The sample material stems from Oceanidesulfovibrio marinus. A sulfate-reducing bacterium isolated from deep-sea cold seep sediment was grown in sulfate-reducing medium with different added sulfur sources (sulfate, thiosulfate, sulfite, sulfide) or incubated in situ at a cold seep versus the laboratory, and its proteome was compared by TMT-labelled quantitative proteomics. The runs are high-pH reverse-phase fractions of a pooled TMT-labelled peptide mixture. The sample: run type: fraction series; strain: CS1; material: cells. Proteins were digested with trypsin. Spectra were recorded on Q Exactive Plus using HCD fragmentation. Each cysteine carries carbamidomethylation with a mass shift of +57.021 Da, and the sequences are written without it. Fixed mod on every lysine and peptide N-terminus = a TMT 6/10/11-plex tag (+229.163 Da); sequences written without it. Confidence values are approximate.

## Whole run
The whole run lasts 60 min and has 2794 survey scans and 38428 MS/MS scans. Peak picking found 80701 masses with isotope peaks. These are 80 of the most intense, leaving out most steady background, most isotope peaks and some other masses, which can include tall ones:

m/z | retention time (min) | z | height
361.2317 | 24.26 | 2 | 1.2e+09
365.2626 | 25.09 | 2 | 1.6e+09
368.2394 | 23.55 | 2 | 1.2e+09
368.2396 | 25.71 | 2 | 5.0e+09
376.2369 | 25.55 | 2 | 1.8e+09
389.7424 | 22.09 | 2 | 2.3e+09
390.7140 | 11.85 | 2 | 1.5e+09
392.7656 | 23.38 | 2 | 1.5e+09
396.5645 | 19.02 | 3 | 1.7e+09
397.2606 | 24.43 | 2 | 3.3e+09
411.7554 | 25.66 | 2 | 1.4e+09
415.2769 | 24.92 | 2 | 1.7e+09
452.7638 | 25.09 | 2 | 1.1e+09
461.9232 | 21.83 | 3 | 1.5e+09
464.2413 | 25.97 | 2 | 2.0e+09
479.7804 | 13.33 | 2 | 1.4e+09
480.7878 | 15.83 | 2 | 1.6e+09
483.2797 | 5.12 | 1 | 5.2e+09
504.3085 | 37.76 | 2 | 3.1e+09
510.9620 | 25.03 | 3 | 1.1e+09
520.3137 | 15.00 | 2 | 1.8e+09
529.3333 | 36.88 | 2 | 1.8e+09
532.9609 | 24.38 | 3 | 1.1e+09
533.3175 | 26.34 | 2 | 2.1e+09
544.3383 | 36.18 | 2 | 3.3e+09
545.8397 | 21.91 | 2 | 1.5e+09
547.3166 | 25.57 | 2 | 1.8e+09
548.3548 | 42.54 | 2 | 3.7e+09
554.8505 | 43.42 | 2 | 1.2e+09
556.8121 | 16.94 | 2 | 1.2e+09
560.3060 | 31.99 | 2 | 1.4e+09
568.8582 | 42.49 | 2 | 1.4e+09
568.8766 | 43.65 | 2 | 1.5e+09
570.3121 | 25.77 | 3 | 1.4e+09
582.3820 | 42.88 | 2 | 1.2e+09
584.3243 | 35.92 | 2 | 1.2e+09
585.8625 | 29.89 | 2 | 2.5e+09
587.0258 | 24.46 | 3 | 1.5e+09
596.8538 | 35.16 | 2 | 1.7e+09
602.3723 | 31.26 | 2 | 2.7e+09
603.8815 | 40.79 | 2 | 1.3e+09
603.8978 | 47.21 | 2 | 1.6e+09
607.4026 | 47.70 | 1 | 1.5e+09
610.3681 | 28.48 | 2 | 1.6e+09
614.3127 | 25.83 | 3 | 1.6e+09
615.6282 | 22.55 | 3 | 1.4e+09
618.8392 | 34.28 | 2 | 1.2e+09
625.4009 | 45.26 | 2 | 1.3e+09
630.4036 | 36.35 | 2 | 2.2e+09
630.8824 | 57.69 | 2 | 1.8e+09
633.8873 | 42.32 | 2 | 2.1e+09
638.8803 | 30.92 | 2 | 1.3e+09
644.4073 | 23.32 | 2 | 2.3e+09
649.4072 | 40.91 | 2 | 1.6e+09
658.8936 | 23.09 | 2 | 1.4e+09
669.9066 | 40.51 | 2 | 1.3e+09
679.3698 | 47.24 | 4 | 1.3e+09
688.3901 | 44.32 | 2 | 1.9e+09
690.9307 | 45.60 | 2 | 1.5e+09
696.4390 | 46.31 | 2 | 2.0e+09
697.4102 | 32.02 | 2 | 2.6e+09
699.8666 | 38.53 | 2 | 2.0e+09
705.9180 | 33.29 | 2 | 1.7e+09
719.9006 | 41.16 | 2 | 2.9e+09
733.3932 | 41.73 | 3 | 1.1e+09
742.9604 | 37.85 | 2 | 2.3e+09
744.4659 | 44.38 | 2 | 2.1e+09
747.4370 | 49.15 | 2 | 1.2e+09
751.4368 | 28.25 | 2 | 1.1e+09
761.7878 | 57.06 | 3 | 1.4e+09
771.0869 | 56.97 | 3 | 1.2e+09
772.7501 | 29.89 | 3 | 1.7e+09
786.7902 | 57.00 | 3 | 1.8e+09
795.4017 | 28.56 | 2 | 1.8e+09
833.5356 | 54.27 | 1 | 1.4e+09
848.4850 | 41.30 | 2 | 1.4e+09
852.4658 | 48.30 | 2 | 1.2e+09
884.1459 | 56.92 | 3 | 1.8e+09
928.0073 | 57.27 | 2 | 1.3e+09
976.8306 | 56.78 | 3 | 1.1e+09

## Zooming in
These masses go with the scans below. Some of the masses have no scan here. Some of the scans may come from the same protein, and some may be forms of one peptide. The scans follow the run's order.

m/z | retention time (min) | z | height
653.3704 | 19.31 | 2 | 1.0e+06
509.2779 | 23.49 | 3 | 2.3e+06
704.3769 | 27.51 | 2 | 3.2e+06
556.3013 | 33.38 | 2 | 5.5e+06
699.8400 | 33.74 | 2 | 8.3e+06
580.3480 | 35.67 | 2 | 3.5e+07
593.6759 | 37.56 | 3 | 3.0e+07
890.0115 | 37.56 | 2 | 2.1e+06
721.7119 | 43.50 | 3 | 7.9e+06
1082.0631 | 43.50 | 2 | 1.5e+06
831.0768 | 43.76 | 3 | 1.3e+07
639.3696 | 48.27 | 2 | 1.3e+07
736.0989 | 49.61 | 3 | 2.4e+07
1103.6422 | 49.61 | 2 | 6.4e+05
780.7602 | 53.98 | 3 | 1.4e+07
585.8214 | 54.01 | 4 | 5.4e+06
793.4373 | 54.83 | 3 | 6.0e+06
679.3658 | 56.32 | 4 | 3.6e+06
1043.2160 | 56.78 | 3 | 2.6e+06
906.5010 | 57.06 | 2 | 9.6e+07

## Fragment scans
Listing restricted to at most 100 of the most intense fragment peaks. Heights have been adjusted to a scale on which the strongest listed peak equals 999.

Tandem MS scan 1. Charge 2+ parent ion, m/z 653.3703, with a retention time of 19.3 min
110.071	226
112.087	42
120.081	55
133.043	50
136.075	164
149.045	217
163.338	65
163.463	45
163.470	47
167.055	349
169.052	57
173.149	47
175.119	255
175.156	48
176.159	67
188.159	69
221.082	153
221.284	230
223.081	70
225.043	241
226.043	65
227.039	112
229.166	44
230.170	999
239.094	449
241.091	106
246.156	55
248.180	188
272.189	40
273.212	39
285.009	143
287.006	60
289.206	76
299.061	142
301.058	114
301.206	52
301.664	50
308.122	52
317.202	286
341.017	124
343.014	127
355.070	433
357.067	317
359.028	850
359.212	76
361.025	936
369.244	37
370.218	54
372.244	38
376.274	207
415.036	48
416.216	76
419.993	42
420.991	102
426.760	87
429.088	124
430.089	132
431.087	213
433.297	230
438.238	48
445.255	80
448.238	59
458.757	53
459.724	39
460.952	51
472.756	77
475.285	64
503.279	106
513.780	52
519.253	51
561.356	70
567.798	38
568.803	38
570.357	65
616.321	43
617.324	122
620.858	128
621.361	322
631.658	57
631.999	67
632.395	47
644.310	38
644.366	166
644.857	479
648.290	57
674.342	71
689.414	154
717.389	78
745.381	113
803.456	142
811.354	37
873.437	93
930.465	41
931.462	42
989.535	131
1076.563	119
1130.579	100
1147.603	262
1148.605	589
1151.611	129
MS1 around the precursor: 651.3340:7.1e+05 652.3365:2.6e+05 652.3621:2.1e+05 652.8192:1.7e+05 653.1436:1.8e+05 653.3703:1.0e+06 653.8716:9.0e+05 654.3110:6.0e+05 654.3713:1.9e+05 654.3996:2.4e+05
Peaks accounted for:
- y_1, 376.274
- y_2, 433.297
- y_3, 561.356
- y_4, 632.395
- y_5, 689.414
- y_6, 803.456
- y_7, 989.535
- b_1, 317.202
- b_2, 503.279
- b_3, 617.324
- b_4, 674.342
- b_5, 745.381
- b_6, 873.437
- b_7, 930.465
- a_1, 289.206
- a_2, 475.285
- a_5, 717.389
- precursor-H2O²⁺, 644.366
- precursor-NH3²⁺, 644.857
- whole tag, 230.170
- b_7 13C, 931.462
Interpretation: SWNGAQGK
How sure: very strong, 99%

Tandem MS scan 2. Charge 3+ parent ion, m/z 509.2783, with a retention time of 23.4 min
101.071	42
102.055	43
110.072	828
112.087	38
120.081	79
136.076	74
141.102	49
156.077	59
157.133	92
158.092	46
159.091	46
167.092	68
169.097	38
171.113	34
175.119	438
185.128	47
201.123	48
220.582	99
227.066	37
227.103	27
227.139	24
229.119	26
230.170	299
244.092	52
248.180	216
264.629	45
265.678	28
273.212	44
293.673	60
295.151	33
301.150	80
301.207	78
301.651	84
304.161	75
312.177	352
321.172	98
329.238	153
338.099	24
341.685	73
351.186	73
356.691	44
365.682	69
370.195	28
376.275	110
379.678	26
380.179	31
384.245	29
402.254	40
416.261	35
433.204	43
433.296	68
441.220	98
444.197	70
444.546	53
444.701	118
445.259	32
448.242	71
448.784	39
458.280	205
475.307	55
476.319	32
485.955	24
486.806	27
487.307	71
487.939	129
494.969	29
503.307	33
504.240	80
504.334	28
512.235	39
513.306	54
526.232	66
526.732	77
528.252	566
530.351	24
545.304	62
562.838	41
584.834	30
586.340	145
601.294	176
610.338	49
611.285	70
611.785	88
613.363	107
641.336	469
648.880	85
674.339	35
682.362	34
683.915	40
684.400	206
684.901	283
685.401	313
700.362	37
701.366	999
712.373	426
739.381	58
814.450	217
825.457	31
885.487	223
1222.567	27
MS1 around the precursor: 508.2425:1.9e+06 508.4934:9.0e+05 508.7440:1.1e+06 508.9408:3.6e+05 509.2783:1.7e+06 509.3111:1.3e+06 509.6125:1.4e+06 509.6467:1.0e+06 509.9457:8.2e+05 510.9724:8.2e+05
Peaks accounted for:
- y_1, 175.119
- y_2, 312.177
- y_3, 441.220
- y_4, 528.252
- y_4²⁺, 264.629
- y_5, 641.336
- y_5²⁺, 321.172
- y_6, 712.373
- y_6²⁺, 356.691
- y_7, 825.457
- b_1, 329.238
- b_2, 458.280
- b_3, 586.340
- b_4, 701.366
- b_5, 814.450
- b_6, 885.487
- y_1-NH3, 158.092
- y_2-NH3, 295.151
- internal LA-CO, 157.133
- internal LA, 185.128
- internal LS, 201.123
- internal DL, 229.119
- internal QD, 244.092
- Q immonium, 101.071
- E immonium, 102.055
- H immonium, 110.072
- R-NH3 immonium, 112.087
- whole tag, 230.170
Interpretation: VEQDLALSEHR
How sure: very strong, 99%

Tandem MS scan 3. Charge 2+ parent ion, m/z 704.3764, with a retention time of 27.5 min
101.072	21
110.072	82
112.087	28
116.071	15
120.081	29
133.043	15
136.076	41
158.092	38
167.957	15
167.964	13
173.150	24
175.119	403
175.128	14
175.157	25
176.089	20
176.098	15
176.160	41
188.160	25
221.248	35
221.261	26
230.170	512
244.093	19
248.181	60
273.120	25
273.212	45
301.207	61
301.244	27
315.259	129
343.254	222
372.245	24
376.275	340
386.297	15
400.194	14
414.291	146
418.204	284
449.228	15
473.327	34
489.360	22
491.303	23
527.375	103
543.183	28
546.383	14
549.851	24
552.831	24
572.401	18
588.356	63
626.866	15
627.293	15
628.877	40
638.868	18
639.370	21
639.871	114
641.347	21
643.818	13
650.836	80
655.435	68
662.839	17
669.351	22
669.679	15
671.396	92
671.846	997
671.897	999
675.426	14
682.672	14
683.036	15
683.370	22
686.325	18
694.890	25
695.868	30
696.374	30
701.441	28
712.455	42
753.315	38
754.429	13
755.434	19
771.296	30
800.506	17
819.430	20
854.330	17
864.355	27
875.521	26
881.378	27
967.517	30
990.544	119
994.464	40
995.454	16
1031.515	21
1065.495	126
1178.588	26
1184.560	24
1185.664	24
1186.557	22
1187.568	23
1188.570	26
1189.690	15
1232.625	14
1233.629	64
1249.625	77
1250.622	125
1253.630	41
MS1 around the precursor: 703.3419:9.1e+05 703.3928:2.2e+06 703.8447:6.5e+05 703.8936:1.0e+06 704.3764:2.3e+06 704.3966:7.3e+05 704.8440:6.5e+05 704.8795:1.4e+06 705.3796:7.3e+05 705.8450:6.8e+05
Peaks accounted for:
- y_1, 175.119
- y_3, 418.204
- y_6, 753.315
- y_7, 881.378
- y_8, 994.464
- y_9, 1065.495
- b_1, 343.254
- b_2, 414.291
- b_3, 527.375
- b_4, 655.435
- b_5, 712.455
- b_6, 875.521
- b_7, 990.544
- b_9, 1233.629
- y_1-NH3, 158.092
- y_2-NH3, 273.120
- y_3-H2O, 400.194
- y_7-NH3, 864.355
- a_1, 315.259
- a_2, 386.297
- Q immonium, 101.072
- R-NH3 immonium, 112.087
- Y immonium, 136.076
- whole tag, 230.170
Interpretation: IAIQGYDQDR
How sure: very strong, 99%

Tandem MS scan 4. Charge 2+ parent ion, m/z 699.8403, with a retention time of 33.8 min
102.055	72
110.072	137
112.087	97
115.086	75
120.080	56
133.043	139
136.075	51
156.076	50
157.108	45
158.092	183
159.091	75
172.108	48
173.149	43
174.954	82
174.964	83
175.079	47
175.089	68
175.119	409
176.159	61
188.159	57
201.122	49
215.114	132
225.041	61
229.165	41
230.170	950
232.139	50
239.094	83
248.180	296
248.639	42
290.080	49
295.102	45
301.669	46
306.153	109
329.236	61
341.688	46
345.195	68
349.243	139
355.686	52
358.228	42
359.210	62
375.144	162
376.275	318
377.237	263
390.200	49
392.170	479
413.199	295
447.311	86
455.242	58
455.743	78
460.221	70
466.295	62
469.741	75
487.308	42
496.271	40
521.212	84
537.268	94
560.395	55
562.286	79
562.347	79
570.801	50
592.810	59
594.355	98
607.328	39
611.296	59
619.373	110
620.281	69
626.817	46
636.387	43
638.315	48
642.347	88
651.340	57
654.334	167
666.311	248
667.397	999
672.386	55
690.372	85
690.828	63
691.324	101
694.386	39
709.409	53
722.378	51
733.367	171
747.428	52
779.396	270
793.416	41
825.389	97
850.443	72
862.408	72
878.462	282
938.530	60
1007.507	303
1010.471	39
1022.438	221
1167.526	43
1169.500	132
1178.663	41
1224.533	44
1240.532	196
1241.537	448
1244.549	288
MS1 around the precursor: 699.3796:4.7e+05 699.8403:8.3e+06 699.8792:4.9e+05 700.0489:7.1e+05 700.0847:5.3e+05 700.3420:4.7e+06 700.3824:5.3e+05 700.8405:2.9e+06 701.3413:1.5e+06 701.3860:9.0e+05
Peaks accounted for:
- y_1, 175.119
- y_2, 232.139
- y_3, 392.170
- y_4, 521.212
- y_5, 620.281
- y_6, 733.367
- y_7, 862.408
- y_8, 1022.438
- b_1, 377.237
- b_2, 537.268
- b_3, 666.311
- b_4, 779.396
- b_5, 878.462
- b_6, 1007.507
- b_7, 1167.526
- y_1-H2O, 157.108
- y_1-NH3, 158.092
- y_2-NH3, 215.114
- y_3-NH3, 375.144
- a_1, 349.243
- a_3, 638.315
- precursor-H2O²⁺, 690.828
- precursor-NH3²⁺, 691.324
- E immonium, 102.055
- R-NH3 immonium, 112.087
- F immonium, 120.080
- C(cam) immonium, 133.043
- whole tag, 230.170
Interpretation: FCELVECGR
How sure: very strong, 99%

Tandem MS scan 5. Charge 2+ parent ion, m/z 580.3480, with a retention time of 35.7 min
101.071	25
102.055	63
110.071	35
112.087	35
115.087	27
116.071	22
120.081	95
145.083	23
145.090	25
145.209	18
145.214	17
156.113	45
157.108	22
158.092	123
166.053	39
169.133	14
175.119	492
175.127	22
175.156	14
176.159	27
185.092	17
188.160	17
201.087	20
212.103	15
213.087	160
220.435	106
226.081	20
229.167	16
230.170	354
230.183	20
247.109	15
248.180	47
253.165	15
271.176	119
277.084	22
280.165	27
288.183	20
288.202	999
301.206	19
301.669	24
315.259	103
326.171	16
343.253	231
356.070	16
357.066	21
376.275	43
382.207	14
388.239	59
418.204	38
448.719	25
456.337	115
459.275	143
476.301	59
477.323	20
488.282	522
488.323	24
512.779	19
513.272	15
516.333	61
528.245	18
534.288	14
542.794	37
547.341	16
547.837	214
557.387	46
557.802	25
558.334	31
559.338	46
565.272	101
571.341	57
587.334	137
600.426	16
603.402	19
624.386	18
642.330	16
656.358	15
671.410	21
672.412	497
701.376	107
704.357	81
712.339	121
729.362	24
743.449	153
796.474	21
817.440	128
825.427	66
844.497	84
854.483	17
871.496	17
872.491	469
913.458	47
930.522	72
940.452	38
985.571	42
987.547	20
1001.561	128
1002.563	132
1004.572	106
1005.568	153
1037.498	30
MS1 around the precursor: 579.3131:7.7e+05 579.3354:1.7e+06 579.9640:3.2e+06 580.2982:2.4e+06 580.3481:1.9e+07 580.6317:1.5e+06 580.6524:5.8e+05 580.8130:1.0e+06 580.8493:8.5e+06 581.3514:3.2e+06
Peaks accounted for:
- y_1, 175.119
- y_2, 288.202
- y_4, 488.282
- y_6, 704.357
- y_7, 817.440
- b_1, 343.253
- b_2, 456.337
- b_3, 557.387
- b_4, 672.412
- b_5, 743.449
- b_6, 872.491
- b_7, 985.571
- y_1-H2O, 157.108
- y_1-NH3, 158.092
- y_2-NH3, 271.176
- b_6-H2O, 854.483
- a_1, 315.259
- a_6, 844.497
- precursor-H2O²⁺, 571.341
- internal AE, 201.087
- E immonium, 102.055
- R-NH3 immonium, 112.087
- whole tag, 230.170
Interpretation: LLTDAELR
How sure: very strong, 99%

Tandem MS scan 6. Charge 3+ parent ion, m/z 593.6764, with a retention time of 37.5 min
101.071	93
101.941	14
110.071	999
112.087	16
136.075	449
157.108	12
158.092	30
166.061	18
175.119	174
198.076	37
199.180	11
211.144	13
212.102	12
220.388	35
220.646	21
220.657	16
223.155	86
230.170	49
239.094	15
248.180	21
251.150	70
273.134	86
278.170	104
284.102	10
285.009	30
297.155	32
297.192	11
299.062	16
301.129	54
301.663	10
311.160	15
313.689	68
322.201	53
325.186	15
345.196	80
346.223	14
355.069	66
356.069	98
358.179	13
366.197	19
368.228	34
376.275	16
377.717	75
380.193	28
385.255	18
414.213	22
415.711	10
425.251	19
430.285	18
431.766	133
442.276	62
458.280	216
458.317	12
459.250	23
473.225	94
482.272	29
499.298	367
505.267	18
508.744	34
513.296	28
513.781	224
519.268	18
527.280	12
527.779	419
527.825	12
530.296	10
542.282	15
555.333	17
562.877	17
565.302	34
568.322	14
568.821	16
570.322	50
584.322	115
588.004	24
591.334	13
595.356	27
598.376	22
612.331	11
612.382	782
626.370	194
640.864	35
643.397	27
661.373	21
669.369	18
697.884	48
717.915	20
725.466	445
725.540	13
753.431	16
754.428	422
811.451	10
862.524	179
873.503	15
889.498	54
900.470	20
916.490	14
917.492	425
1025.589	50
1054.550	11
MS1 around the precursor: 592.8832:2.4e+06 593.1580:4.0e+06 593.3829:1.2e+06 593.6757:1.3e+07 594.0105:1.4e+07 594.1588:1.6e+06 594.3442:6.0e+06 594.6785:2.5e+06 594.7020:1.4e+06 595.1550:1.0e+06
Peaks accounted for:
- y_1, 175.119
- y_3, 385.255
- y_4, 442.276
- y_5, 499.298
- y_6, 612.382
- y_7, 725.466
- y_8, 862.524
- y_8²⁺, 431.766
- y_9, 1025.589
- y_9²⁺, 513.296
- y_12²⁺, 661.373
- y_13²⁺, 717.915
- b_1, 345.196
- b_2, 458.280
- b_3, 555.333
- b_4, 626.370
- b_5, 754.428
- b_6, 917.492
- b_7, 1054.550
- b_7²⁺, 527.779
- b_8²⁺, 584.322
- b_9²⁺, 640.864
- b_10²⁺, 669.369
- b_11²⁺, 697.884
- y_1-H2O, 157.108
- y_1-NH3, 158.092
- y_3-NH3, 368.228
- y_4-NH3, 425.251
- y_5-NH3, 482.272
- y_6-NH3, 595.356
- b_6-NH3, 900.470
- b_7-NH3²⁺, 519.268
- a_2, 430.285
- a_4, 598.376
- a_6, 889.498
- precursor-NH3³⁺, 588.004
- internal LP, 211.144
- internal GGP, 212.102
- internal HI-CO, 223.155
- internal HI, 251.150
- internal YH-CO, 273.134
- internal PAQ, 297.155
- internal YH, 301.129
- internal IGGP, 325.186
- internal YHI, 414.213
- Q immonium, 101.071
- H immonium, 110.071
- R-NH3 immonium, 112.087
- Y immonium, 136.075
- whole tag, 230.170
Interpretation: DLPAQYHIIGGPLR
How sure: very strong, 99%

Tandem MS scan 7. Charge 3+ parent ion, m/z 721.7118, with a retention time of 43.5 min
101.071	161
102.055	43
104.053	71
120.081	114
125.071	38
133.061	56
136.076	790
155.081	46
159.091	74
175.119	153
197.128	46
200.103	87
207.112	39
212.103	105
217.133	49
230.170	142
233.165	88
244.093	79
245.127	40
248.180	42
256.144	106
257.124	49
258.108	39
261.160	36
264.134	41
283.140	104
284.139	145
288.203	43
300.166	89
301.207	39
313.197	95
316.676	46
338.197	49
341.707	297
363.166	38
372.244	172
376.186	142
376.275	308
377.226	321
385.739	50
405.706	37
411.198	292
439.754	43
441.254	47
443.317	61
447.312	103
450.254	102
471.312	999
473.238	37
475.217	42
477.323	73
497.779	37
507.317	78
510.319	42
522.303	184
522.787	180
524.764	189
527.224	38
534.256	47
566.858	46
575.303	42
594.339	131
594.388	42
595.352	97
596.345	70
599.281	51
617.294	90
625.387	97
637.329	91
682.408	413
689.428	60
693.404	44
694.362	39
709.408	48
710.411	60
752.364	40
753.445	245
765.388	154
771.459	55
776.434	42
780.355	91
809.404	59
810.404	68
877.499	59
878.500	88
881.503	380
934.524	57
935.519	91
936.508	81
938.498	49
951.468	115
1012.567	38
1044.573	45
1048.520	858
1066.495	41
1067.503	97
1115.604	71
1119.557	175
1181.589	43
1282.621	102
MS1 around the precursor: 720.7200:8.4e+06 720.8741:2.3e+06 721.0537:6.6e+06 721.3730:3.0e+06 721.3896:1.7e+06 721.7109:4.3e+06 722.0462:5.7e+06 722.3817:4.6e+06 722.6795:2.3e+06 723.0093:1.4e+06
Peaks accounted for:
- y_1, 175.119
- y_2, 288.203
- y_4, 522.303
- y_5, 637.329
- y_6, 765.388
- y_7, 951.468
- y_8, 1048.520
- y_8²⁺, 524.764
- y_9, 1119.557
- y_10, 1282.621
- b_1, 301.207
- b_2, 372.244
- b_3, 471.312
- b_5, 625.387
- b_6, 682.408
- b_7, 753.445
- b_8, 881.503
- b_9, 1044.573
- b_10, 1115.604
- a_3, 443.317
- internal PG, 155.081
- internal VP, 197.128
- internal AQ, 200.103
- internal PGG, 212.103
- internal QD, 244.093
- internal PW-CO, 256.144
- internal GAQ, 257.124
- internal PGGA, 283.140
- internal PW, 284.139
- internal AQY, 363.166
- internal PGGAQ, 411.198
- internal PWQD, 527.224
- Q immonium, 101.071
- Y immonium, 136.076
- W immonium, 159.091
- whole tag, 230.170
Interpretation: AAVPGGAQYAPWQDAYLR
How sure: very strong, 99%

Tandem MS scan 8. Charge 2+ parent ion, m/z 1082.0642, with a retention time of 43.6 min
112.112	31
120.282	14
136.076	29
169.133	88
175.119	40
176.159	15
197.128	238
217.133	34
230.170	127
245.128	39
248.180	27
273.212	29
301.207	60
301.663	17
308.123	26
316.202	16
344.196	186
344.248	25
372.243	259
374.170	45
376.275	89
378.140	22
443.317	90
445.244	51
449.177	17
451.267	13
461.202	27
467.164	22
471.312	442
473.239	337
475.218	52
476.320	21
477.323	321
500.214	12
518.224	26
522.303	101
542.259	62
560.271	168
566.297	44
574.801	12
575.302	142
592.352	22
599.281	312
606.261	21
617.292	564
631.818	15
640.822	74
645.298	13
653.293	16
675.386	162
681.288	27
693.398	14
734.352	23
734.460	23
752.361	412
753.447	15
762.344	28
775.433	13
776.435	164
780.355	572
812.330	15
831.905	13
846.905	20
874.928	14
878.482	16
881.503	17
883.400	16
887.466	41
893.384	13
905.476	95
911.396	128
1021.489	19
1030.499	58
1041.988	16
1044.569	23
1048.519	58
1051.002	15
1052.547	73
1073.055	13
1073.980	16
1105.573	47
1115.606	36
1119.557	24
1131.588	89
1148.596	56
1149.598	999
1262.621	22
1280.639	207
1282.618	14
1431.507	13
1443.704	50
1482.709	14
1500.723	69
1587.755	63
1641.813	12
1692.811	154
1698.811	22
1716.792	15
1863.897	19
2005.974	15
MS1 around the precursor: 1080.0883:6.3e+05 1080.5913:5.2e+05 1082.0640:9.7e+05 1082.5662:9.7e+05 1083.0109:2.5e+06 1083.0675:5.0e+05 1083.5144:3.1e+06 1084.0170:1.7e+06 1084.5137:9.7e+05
Same neutral mass as scan 7, in a different charge state and at about the same time. Shared peaks include that scan's b_8, b_9, b_10, y_1, y_4, y_8, y_9 and y_10.
Peaks accounted for:
- y_1, 175.119
- y_3, 451.267
- y_4, 522.303
- y_8, 1048.519
- y_9, 1119.557
- y_10, 1282.618
- y_15, 1692.811
- y_15²⁺, 846.905
- b_1, 301.207
- b_2, 372.243
- b_3, 471.312
- b_7, 753.447
- b_8, 881.503
- b_9, 1044.569
- b_10, 1115.606
- b_14, 1641.813
- a_1, 273.212
- a_2, 344.248
- a_3, 443.317
- precursor-H2O²⁺, 1073.055
- Y immonium, 136.076
- whole tag, 230.170
Interpretation: AAVPGGAQYAPWQDAYLR
How sure: very strong, 99%

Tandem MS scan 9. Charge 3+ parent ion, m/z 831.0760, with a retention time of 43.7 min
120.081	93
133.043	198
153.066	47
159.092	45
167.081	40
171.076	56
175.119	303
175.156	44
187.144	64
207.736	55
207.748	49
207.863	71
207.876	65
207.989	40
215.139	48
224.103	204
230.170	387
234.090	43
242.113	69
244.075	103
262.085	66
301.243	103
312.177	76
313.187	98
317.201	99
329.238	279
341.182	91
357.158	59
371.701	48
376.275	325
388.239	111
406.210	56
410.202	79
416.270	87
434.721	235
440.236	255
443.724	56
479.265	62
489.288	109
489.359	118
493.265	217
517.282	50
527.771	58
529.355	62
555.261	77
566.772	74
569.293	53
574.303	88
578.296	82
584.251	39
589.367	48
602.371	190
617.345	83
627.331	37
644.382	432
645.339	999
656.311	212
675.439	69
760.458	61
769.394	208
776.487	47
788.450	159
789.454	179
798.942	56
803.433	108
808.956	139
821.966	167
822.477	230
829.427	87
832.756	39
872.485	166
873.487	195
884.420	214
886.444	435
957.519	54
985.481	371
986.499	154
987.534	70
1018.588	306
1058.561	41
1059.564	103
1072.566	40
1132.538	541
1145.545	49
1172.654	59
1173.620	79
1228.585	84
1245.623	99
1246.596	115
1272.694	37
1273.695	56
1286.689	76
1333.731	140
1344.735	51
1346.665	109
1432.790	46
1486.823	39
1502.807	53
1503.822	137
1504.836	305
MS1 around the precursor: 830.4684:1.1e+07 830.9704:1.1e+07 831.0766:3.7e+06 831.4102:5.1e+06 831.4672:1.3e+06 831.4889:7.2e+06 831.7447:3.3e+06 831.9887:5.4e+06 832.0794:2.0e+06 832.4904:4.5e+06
Peaks accounted for:
- y_1, 175.119
- y_2, 312.177
- y_3, 440.236
- y_4, 555.261
- y_5, 656.311
- y_6, 769.394
- y_7, 884.420
- y_9, 1132.538
- y_9²⁺, 566.772
- y_10, 1245.623
- y_11, 1346.665
- b_1, 317.201
- b_2, 388.239
- b_3, 517.282
- b_4, 574.303
- b_5, 645.339
- b_7, 829.427
- b_8, 886.444
- b_10, 1145.545
- b_11, 1246.596
- b_5-H2O, 627.331
- b_11-H2O, 1228.585
- a_3, 489.288
- a_5, 617.345
- internal PSG-H2O, 224.103
- internal PSG, 242.113
- internal PSGV, 341.182
- F immonium, 120.081
- C(cam) immonium, 133.043
- whole tag, 230.170
Interpretation: SAEGAPSGVCTIFTDITDQHR
How sure: very strong, 99%
Another precursor seems to contribute: SATLWPGETVTLR [z=2] - y_5 589.367, b_4 602.371, b_5 788.450, y_8 872.485, y_9 1058.561, y_11 1272.694

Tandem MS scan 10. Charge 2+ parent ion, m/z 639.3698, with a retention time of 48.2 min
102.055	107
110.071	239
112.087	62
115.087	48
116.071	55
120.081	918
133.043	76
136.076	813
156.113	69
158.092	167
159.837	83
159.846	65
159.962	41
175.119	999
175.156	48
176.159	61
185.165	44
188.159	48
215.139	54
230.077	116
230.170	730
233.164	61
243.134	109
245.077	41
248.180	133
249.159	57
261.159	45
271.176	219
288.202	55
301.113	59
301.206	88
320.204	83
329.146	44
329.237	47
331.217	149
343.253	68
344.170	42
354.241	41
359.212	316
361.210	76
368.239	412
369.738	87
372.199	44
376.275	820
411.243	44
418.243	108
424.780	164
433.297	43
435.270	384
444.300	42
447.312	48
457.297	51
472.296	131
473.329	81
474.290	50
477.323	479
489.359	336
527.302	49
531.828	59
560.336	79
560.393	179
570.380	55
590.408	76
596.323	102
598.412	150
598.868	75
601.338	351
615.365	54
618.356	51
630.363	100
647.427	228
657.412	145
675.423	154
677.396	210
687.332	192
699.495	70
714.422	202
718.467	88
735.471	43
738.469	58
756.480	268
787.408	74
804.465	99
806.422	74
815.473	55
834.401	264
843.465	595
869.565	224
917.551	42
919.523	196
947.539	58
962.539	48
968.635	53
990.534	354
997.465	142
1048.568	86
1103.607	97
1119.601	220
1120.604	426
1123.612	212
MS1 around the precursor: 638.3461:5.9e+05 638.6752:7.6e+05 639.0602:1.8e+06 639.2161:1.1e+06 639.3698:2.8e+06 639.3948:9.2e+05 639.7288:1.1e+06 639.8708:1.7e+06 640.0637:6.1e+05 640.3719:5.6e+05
Peaks accounted for:
- y_1, 175.119
- y_2, 288.202
- y_3, 435.270
- y_5, 677.396
- y_7, 919.523
- b_1, 359.212
- b_2, 472.296
- b_3, 601.338
- b_4, 714.422
- b_5, 843.465
- b_6, 990.534
- b_7, 1103.607
- y_1-NH3, 158.092
- y_2-NH3, 271.176
- y_3-NH3, 418.243
- a_1, 331.217
- a_2, 444.300
- a_5, 815.473
- a_6, 962.539
- precursor-H2O²⁺, 630.363
- E immonium, 102.055
- R-NH3 immonium, 112.087
- F immonium, 120.081
- whole tag, 230.170
Interpretation: EIELEFLR
How sure: very strong, 99%
Another precursor seems to contribute: APECFYIEDALK [z=3] - y_1 376.275, y_2 489.359, b_3 527.302, y_3 560.393, y_4 675.423, b_4 687.332, y_5 804.465, b_5 834.401, y_6 917.551, b_6 997.465

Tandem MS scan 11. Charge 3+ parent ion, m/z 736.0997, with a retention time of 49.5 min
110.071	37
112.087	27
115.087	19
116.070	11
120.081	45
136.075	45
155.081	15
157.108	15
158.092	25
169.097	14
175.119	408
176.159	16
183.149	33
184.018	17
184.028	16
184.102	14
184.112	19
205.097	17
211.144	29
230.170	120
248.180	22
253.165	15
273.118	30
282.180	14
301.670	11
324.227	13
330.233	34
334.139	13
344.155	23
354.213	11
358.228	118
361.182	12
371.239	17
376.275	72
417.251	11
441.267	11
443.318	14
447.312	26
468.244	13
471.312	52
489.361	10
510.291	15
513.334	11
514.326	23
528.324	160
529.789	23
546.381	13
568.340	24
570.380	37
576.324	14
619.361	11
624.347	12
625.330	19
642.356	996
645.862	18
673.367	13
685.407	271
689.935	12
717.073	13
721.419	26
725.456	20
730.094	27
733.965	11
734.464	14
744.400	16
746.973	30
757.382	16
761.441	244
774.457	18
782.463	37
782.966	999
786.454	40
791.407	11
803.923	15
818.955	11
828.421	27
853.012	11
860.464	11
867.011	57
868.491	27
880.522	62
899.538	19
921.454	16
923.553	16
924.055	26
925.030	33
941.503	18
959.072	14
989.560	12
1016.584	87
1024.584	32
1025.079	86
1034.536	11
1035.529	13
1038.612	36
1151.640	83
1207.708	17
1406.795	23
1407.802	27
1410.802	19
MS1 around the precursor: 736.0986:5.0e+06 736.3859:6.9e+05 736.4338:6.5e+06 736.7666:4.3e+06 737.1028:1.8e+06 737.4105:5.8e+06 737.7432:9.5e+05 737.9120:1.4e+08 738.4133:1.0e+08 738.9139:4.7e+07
Peaks accounted for:
- y_1, 175.119
- y_3, 361.182
- y_6, 642.356
- y_7, 757.382
- y_8, 828.421
- y_9, 941.503
- y_11, 1151.640
- y_11²⁺, 576.324
- y_14²⁺, 761.441
- y_15²⁺, 818.955
- y_16²⁺, 868.491
- y_17²⁺, 925.030
- b_1, 358.228
- b_2, 471.312
- b_3, 570.380
- b_4, 685.407
- b_5, 786.454
- b_6, 899.538
- b_7²⁺, 528.324
- b_10²⁺, 689.935
- b_11²⁺, 725.456
- b_12²⁺, 782.966
- b_14²⁺, 867.011
- b_15²⁺, 923.553
- b_16²⁺, 959.072
- b_17²⁺, 1016.584
- y_1-H2O, 157.108
- y_1-NH3, 158.092
- y_2-NH3, 273.118
- y_3-NH3, 344.155
- y_6-H2O, 624.347
- y_6-NH3, 625.330
- y_12-NH3²⁺, 645.862
- b_7-NH3, 1038.612
- b_8-NH3²⁺, 568.340
- b_12-NH3²⁺, 774.457
- a_1, 330.233
- a_2, 443.318
- precursor-H2O³⁺, 730.094
- internal PA, 169.097
- internal PL-CO, 183.149
- internal PL, 211.144
- internal PAL, 282.180
- internal PLL, 324.227
- internal TIR, 371.239
- internal PALAD, 468.244
- internal PLLAD, 510.291
- R-NH3 immonium, 112.087
- whole tag, 230.170
- b_15²⁺ 13C, 924.055
Interpretation: QIVDTIRPLLADPALADR
How sure: very strong, 99%

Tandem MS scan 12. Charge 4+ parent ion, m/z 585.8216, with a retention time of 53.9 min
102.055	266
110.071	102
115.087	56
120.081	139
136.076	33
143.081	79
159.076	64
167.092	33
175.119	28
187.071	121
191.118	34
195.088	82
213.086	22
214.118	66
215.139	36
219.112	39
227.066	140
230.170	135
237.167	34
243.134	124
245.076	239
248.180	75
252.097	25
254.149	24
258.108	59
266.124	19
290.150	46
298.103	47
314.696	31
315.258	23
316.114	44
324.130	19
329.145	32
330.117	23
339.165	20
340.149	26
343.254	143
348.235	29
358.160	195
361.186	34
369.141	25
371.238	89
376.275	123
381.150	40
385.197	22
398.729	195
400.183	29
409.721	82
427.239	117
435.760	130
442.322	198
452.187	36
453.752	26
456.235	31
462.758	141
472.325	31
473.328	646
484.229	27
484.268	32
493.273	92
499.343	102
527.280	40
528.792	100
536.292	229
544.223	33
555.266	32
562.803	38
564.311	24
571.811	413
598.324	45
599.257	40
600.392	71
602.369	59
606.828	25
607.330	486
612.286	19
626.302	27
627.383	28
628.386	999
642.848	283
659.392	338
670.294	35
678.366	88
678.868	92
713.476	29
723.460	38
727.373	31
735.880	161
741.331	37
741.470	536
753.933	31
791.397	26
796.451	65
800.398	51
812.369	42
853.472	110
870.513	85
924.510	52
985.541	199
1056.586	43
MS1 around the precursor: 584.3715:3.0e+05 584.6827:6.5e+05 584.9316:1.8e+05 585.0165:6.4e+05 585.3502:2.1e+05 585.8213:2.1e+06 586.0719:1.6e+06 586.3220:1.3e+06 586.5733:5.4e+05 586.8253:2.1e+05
Peaks accounted for:
- y_1, 376.275
- y_2, 473.328
- y_2²⁺, 237.167
- y_3, 602.369
- y_4, 659.392
- y_5, 796.451
- y_5²⁺, 398.729
- y_6, 853.472
- y_6²⁺, 427.239
- y_7, 924.510
- y_7²⁺, 462.758
- y_8²⁺, 536.292
- y_9²⁺, 571.811
- y_10²⁺, 607.330
- y_11²⁺, 642.848
- y_12²⁺, 678.366
- y_13²⁺, 735.880
- y_14²⁺, 800.398
- b_1, 343.254
- b_2, 442.322
- b_3, 499.343
- b_4, 628.386
- b_5, 741.470
- b_6, 870.513
- b_7, 985.541
- b_8, 1056.586
- y_7-H2O²⁺, 453.752
- y_9-H2O²⁺, 562.803
- y_10-H2O²⁺, 598.324
- y_13-NH3²⁺, 727.373
- y_14-H2O²⁺, 791.397
- b_5-H2O, 723.460
- a_1, 315.258
- a_4, 600.392
- a_5, 713.476
- internal AA-CO, 115.087
- internal AA, 143.081
- internal GE-CO, 159.076
- internal GH-CO, 167.092
- internal GE, 187.071
- internal AF-CO, 191.118
- internal GH, 195.088
- internal AAA, 214.118
- internal EL-CO, 215.139
- internal AF, 219.112
- internal ED-H2O, 227.066
- internal EL, 243.134
- internal ED, 245.076
- internal DAA, 258.108
- internal AGH, 266.124
- internal AAF, 290.150
- internal EDA-H2O, 298.103
- internal EDA, 316.114
- internal HGE, 324.130
- internal DAAA, 329.145
- internal LED-H2O, 340.149
- internal LED, 358.160
- internal AAAF, 361.186
- internal GHGE, 381.150
- E immonium, 102.055
- H immonium, 110.071
- F immonium, 120.081
- whole tag, 230.170
- y_12²⁺ 13C, 678.868
Interpretation: LVGELEDAAAAFAGHGEPK
How sure: very strong, 99%

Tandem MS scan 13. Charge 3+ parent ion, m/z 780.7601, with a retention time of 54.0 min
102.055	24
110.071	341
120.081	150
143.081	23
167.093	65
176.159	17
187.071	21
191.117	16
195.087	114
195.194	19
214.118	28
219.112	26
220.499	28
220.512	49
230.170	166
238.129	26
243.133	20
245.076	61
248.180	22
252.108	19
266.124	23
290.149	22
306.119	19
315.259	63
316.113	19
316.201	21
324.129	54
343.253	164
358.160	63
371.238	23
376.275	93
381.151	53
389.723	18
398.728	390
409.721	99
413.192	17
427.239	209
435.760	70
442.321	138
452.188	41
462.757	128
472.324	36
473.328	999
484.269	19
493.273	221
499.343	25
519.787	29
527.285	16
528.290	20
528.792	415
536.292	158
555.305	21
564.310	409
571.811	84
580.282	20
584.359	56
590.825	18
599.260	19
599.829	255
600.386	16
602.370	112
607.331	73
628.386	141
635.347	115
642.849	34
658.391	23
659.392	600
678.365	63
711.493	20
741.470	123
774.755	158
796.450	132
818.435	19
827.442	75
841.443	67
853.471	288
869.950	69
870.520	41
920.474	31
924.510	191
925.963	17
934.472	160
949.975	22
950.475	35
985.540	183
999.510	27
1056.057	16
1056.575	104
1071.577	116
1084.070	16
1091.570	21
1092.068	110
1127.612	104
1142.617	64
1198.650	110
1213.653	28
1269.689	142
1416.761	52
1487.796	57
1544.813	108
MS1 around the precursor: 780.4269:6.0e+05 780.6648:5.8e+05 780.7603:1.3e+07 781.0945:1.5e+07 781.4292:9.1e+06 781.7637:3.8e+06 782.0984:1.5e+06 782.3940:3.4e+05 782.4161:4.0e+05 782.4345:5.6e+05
Same neutral mass as scan 12, in a different charge state and at about the same time. Shared peaks include that scan's y_6²⁺, y_7, y_7²⁺, y_8²⁺, y_9²⁺, y_10²⁺, y_11²⁺ and y_12²⁺.
Peaks accounted for:
- y_1, 376.275
- y_2, 473.328
- y_3, 602.370
- y_4, 659.392
- y_5, 796.450
- y_5²⁺, 398.728
- y_6, 853.471
- y_6²⁺, 427.239
- y_7, 924.510
- y_7²⁺, 462.757
- y_8, 1071.577
- y_8²⁺, 536.292
- y_9, 1142.617
- y_9²⁺, 571.811
- y_10, 1213.653
- y_10²⁺, 607.331
- y_11²⁺, 642.849
- y_12²⁺, 678.365
- y_17²⁺, 949.975
- y_18²⁺, 999.510
- b_1, 343.253
- b_2, 442.321
- b_3, 499.343
- b_4, 628.386
- b_5, 741.470
- b_6, 870.520
- b_7, 985.540
- b_8, 1056.575
- b_9, 1127.612
- b_10, 1198.650
- b_11, 1269.689
- b_12, 1416.761
- b_13, 1487.796
- b_14, 1544.813
- b_15²⁺, 841.443
- b_16²⁺, 869.950
- b_17²⁺, 934.472
- y_3-H2O, 584.359
- y_5-H2O²⁺, 389.723
- y_8-H2O²⁺, 527.285
- a_1, 315.259
- precursor-H2O³⁺, 774.755
- internal AA, 143.081
- internal GH-CO, 167.093
- internal GE, 187.071
- internal AF-CO, 191.117
- internal GH, 195.087
- internal AAA, 214.118
- internal AF, 219.112
- internal EL, 243.133
- internal ED, 245.076
- internal GHG, 252.108
- internal AGH, 266.124
- internal AAF, 290.149
- internal HGE-H2O, 306.119
- internal EDA, 316.113
- internal HGE, 324.129
- internal LED, 358.160
- internal GHGE, 381.151
- internal FAGH, 413.192
- E immonium, 102.055
- H immonium, 110.071
- F immonium, 120.081
- whole tag, 230.170
- y_17²⁺ 13C, 950.475
Interpretation: LVGELEDAAAAFAGHGEPK
How sure: very strong, 99%

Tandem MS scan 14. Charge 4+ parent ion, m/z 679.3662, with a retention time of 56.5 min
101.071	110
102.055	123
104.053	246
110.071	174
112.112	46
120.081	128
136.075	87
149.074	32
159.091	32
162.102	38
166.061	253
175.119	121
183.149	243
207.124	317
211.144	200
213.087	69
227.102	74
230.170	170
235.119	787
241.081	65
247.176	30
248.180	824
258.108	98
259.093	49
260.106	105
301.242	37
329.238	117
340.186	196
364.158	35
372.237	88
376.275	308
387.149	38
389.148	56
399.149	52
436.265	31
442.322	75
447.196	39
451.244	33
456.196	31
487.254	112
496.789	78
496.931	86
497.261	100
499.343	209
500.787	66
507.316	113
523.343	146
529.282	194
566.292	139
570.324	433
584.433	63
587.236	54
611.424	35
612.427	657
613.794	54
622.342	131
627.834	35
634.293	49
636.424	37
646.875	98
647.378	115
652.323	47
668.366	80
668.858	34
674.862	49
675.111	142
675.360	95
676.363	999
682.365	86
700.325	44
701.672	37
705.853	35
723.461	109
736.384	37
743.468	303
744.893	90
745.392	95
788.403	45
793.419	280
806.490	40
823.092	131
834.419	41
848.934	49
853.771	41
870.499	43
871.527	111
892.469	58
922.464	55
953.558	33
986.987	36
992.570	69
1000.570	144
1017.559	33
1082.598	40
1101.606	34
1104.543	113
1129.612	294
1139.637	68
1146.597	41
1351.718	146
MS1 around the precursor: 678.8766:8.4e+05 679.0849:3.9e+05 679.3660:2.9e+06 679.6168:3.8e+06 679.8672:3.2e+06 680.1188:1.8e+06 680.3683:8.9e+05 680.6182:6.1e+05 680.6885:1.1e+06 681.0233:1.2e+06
Peaks accounted for: none made
Interpretation: no confident match

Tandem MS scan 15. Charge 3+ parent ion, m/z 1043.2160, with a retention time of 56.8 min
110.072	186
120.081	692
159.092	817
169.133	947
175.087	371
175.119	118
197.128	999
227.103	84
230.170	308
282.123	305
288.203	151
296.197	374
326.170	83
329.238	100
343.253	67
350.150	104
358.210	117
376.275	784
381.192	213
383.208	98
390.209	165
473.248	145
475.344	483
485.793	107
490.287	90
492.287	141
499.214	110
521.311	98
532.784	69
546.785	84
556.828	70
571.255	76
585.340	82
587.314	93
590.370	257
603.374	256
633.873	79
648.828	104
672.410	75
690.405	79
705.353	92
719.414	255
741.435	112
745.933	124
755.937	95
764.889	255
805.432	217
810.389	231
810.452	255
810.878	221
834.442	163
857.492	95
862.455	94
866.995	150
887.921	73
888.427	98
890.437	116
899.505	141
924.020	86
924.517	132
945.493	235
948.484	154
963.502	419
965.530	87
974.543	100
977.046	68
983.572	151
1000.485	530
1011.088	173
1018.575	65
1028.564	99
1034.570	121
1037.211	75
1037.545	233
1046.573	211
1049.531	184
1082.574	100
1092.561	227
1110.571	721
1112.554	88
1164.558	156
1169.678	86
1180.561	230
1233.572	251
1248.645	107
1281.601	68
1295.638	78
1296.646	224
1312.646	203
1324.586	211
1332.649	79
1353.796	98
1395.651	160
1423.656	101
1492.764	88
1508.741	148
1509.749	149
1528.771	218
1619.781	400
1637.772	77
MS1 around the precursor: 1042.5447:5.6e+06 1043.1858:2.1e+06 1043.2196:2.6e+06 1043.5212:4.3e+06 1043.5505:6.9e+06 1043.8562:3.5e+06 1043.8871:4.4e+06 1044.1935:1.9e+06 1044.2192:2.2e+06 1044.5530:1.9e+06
Peaks accounted for:
- y_1, 175.119
- y_3, 390.209
- y_10, 1180.561
- y_11, 1281.601
- y_12, 1395.651
- y_13, 1508.741
- y_14, 1637.772
- y_15²⁺, 887.921
- b_1, 343.253
- b_4, 672.410
- b_6, 857.492
- b_10, 1169.678
- b_12, 1353.796
- b_13²⁺, 745.933
- b_14²⁺, 810.452
- b_15²⁺, 866.995
- b_16²⁺, 924.020
- b_17²⁺, 974.543
- y_14-H2O, 1619.781
- y_14-H2O²⁺, 810.389
- y_14-NH3²⁺, 810.878
- b_17-H2O²⁺, 965.530
- precursor-H2O³⁺, 1037.211
- precursor-NH3³⁺, 1037.545
- H immonium, 110.072
- whole tag, 230.170
- y_15²⁺ 13C, 888.427
- b_16²⁺ 13C, 924.517
- y_13 13C, 1509.749
Interpretation: LESIGQLAAGIAHEINTPTQYVSDNTR
How sure: strong, 90%

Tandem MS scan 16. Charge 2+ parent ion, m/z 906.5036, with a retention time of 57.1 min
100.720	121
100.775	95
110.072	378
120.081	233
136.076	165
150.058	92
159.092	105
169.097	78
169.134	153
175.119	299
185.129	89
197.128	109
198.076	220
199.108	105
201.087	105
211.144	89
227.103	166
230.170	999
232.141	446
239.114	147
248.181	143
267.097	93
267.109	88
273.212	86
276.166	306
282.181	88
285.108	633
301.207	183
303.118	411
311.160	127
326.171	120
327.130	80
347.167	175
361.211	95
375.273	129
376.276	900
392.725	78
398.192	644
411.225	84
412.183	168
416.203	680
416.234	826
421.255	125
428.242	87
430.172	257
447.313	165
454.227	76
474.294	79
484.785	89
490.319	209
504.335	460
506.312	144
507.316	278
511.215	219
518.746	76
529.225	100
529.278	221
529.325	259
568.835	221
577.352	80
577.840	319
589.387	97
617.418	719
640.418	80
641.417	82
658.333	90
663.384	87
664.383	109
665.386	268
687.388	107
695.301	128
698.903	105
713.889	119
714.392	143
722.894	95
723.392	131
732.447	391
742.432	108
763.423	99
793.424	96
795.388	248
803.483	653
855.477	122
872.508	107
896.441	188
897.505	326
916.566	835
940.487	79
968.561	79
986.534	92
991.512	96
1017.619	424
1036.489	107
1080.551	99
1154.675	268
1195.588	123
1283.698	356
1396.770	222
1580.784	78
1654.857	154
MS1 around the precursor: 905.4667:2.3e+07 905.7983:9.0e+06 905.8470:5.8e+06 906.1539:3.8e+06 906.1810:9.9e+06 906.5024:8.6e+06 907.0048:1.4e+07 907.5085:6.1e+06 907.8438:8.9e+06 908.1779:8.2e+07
Peaks accounted for:
- y_1, 175.119
- y_3, 421.255
- y_7, 793.424
- y_8, 940.487
- y_12, 1396.770
- b_1, 301.207
- b_2, 416.234
- b_6, 872.508
- a_1, 273.212
- F immonium, 120.081
- whole tag, 230.170
Interpretation: ADLPFVFSGVEFVR
How sure: moderate, 80%

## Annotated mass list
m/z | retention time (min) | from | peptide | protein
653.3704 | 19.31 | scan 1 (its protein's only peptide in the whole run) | SWNGAQGK | Nodulation protein NfeD (A0A6P1ZKM7) (rests on one peptide)
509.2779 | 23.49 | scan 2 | VEQDLALSEHR | histidine kinase (A0ABX6NKU0)
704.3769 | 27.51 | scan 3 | IAIQGYDQDR | histidine kinase (A0ABX6NLE9)
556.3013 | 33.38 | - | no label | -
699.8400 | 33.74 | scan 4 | FCELVECGR | histidine kinase (A0ABX6NKU0)
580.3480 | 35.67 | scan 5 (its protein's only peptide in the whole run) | LLTDAELR | Glycosyltransferase family 4 protein (A0ABX6NBQ6) (rests on one peptide)
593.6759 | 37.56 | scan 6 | DLPAQYHIIGGPLR | Leucine-binding protein domain-containing protein (A0A6P1ZBK3)
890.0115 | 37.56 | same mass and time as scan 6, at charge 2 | DLPAQYHIIGGPLR | Leucine-binding protein domain-containing protein (A0A6P1ZBK3)
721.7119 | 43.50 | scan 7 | AAVPGGAQYAPWQDAYLR | Leucine-binding protein domain-containing protein (A0A6P1ZBK3)
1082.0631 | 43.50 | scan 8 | AAVPGGAQYAPWQDAYLR | Leucine-binding protein domain-containing protein (A0A6P1ZBK3)
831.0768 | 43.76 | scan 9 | SAEGAPSGVCTIFTDITDQHR | histidine kinase (A0ABX6NLE9)
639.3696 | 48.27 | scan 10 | EIELEFLR | histidine kinase (A0ABX6NKU0)
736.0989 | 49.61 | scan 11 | QIVDTIRPLLADPALADR | Leucine-binding protein domain-containing protein (A0A6P1ZBK3)
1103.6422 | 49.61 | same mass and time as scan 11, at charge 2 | QIVDTIRPLLADPALADR | Leucine-binding protein domain-containing protein (A0A6P1ZBK3)
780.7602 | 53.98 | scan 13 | LVGELEDAAAAFAGHGEPK | Hemerythrin-like domain-containing protein (A0ABX6NJE7)
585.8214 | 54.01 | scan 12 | LVGELEDAAAAFAGHGEPK | Hemerythrin-like domain-containing protein (A0ABX6NJE7)
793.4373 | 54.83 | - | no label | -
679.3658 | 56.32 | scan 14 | no label | -
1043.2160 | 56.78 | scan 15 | LESIGQLAAGIAHEINTPTQYVSDNTR | histidine kinase (A0ABX6NKU0)
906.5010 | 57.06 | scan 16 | ADLPFVFSGVEFVR (uncertain) | Hemerythrin-like domain-containing protein (A0ABX6NJE7), if the peptide is right

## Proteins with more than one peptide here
- Scans 2, 4, 10 and 15: 4 peptides of histidine kinase (E8L03_15870, A0ABX6NKU0). These scans cover residues 227-235, 504-514, 885-911 and 953-960 of its 1154 residues.
- Scans 3 and 9: 2 peptides of histidine kinase (E8L03_20030, A0ABX6NLE9). These scans cover residues 381-401 and 423-432 of its 919 residues.
- Scans 6, 7, 8 and 11: 3 peptides of Leucine-binding protein domain-containing protein (DQK91_20595, A0A6P1ZBK3). These scans cover residues 110-127, 254-271 and 339-352 of its 650 residues.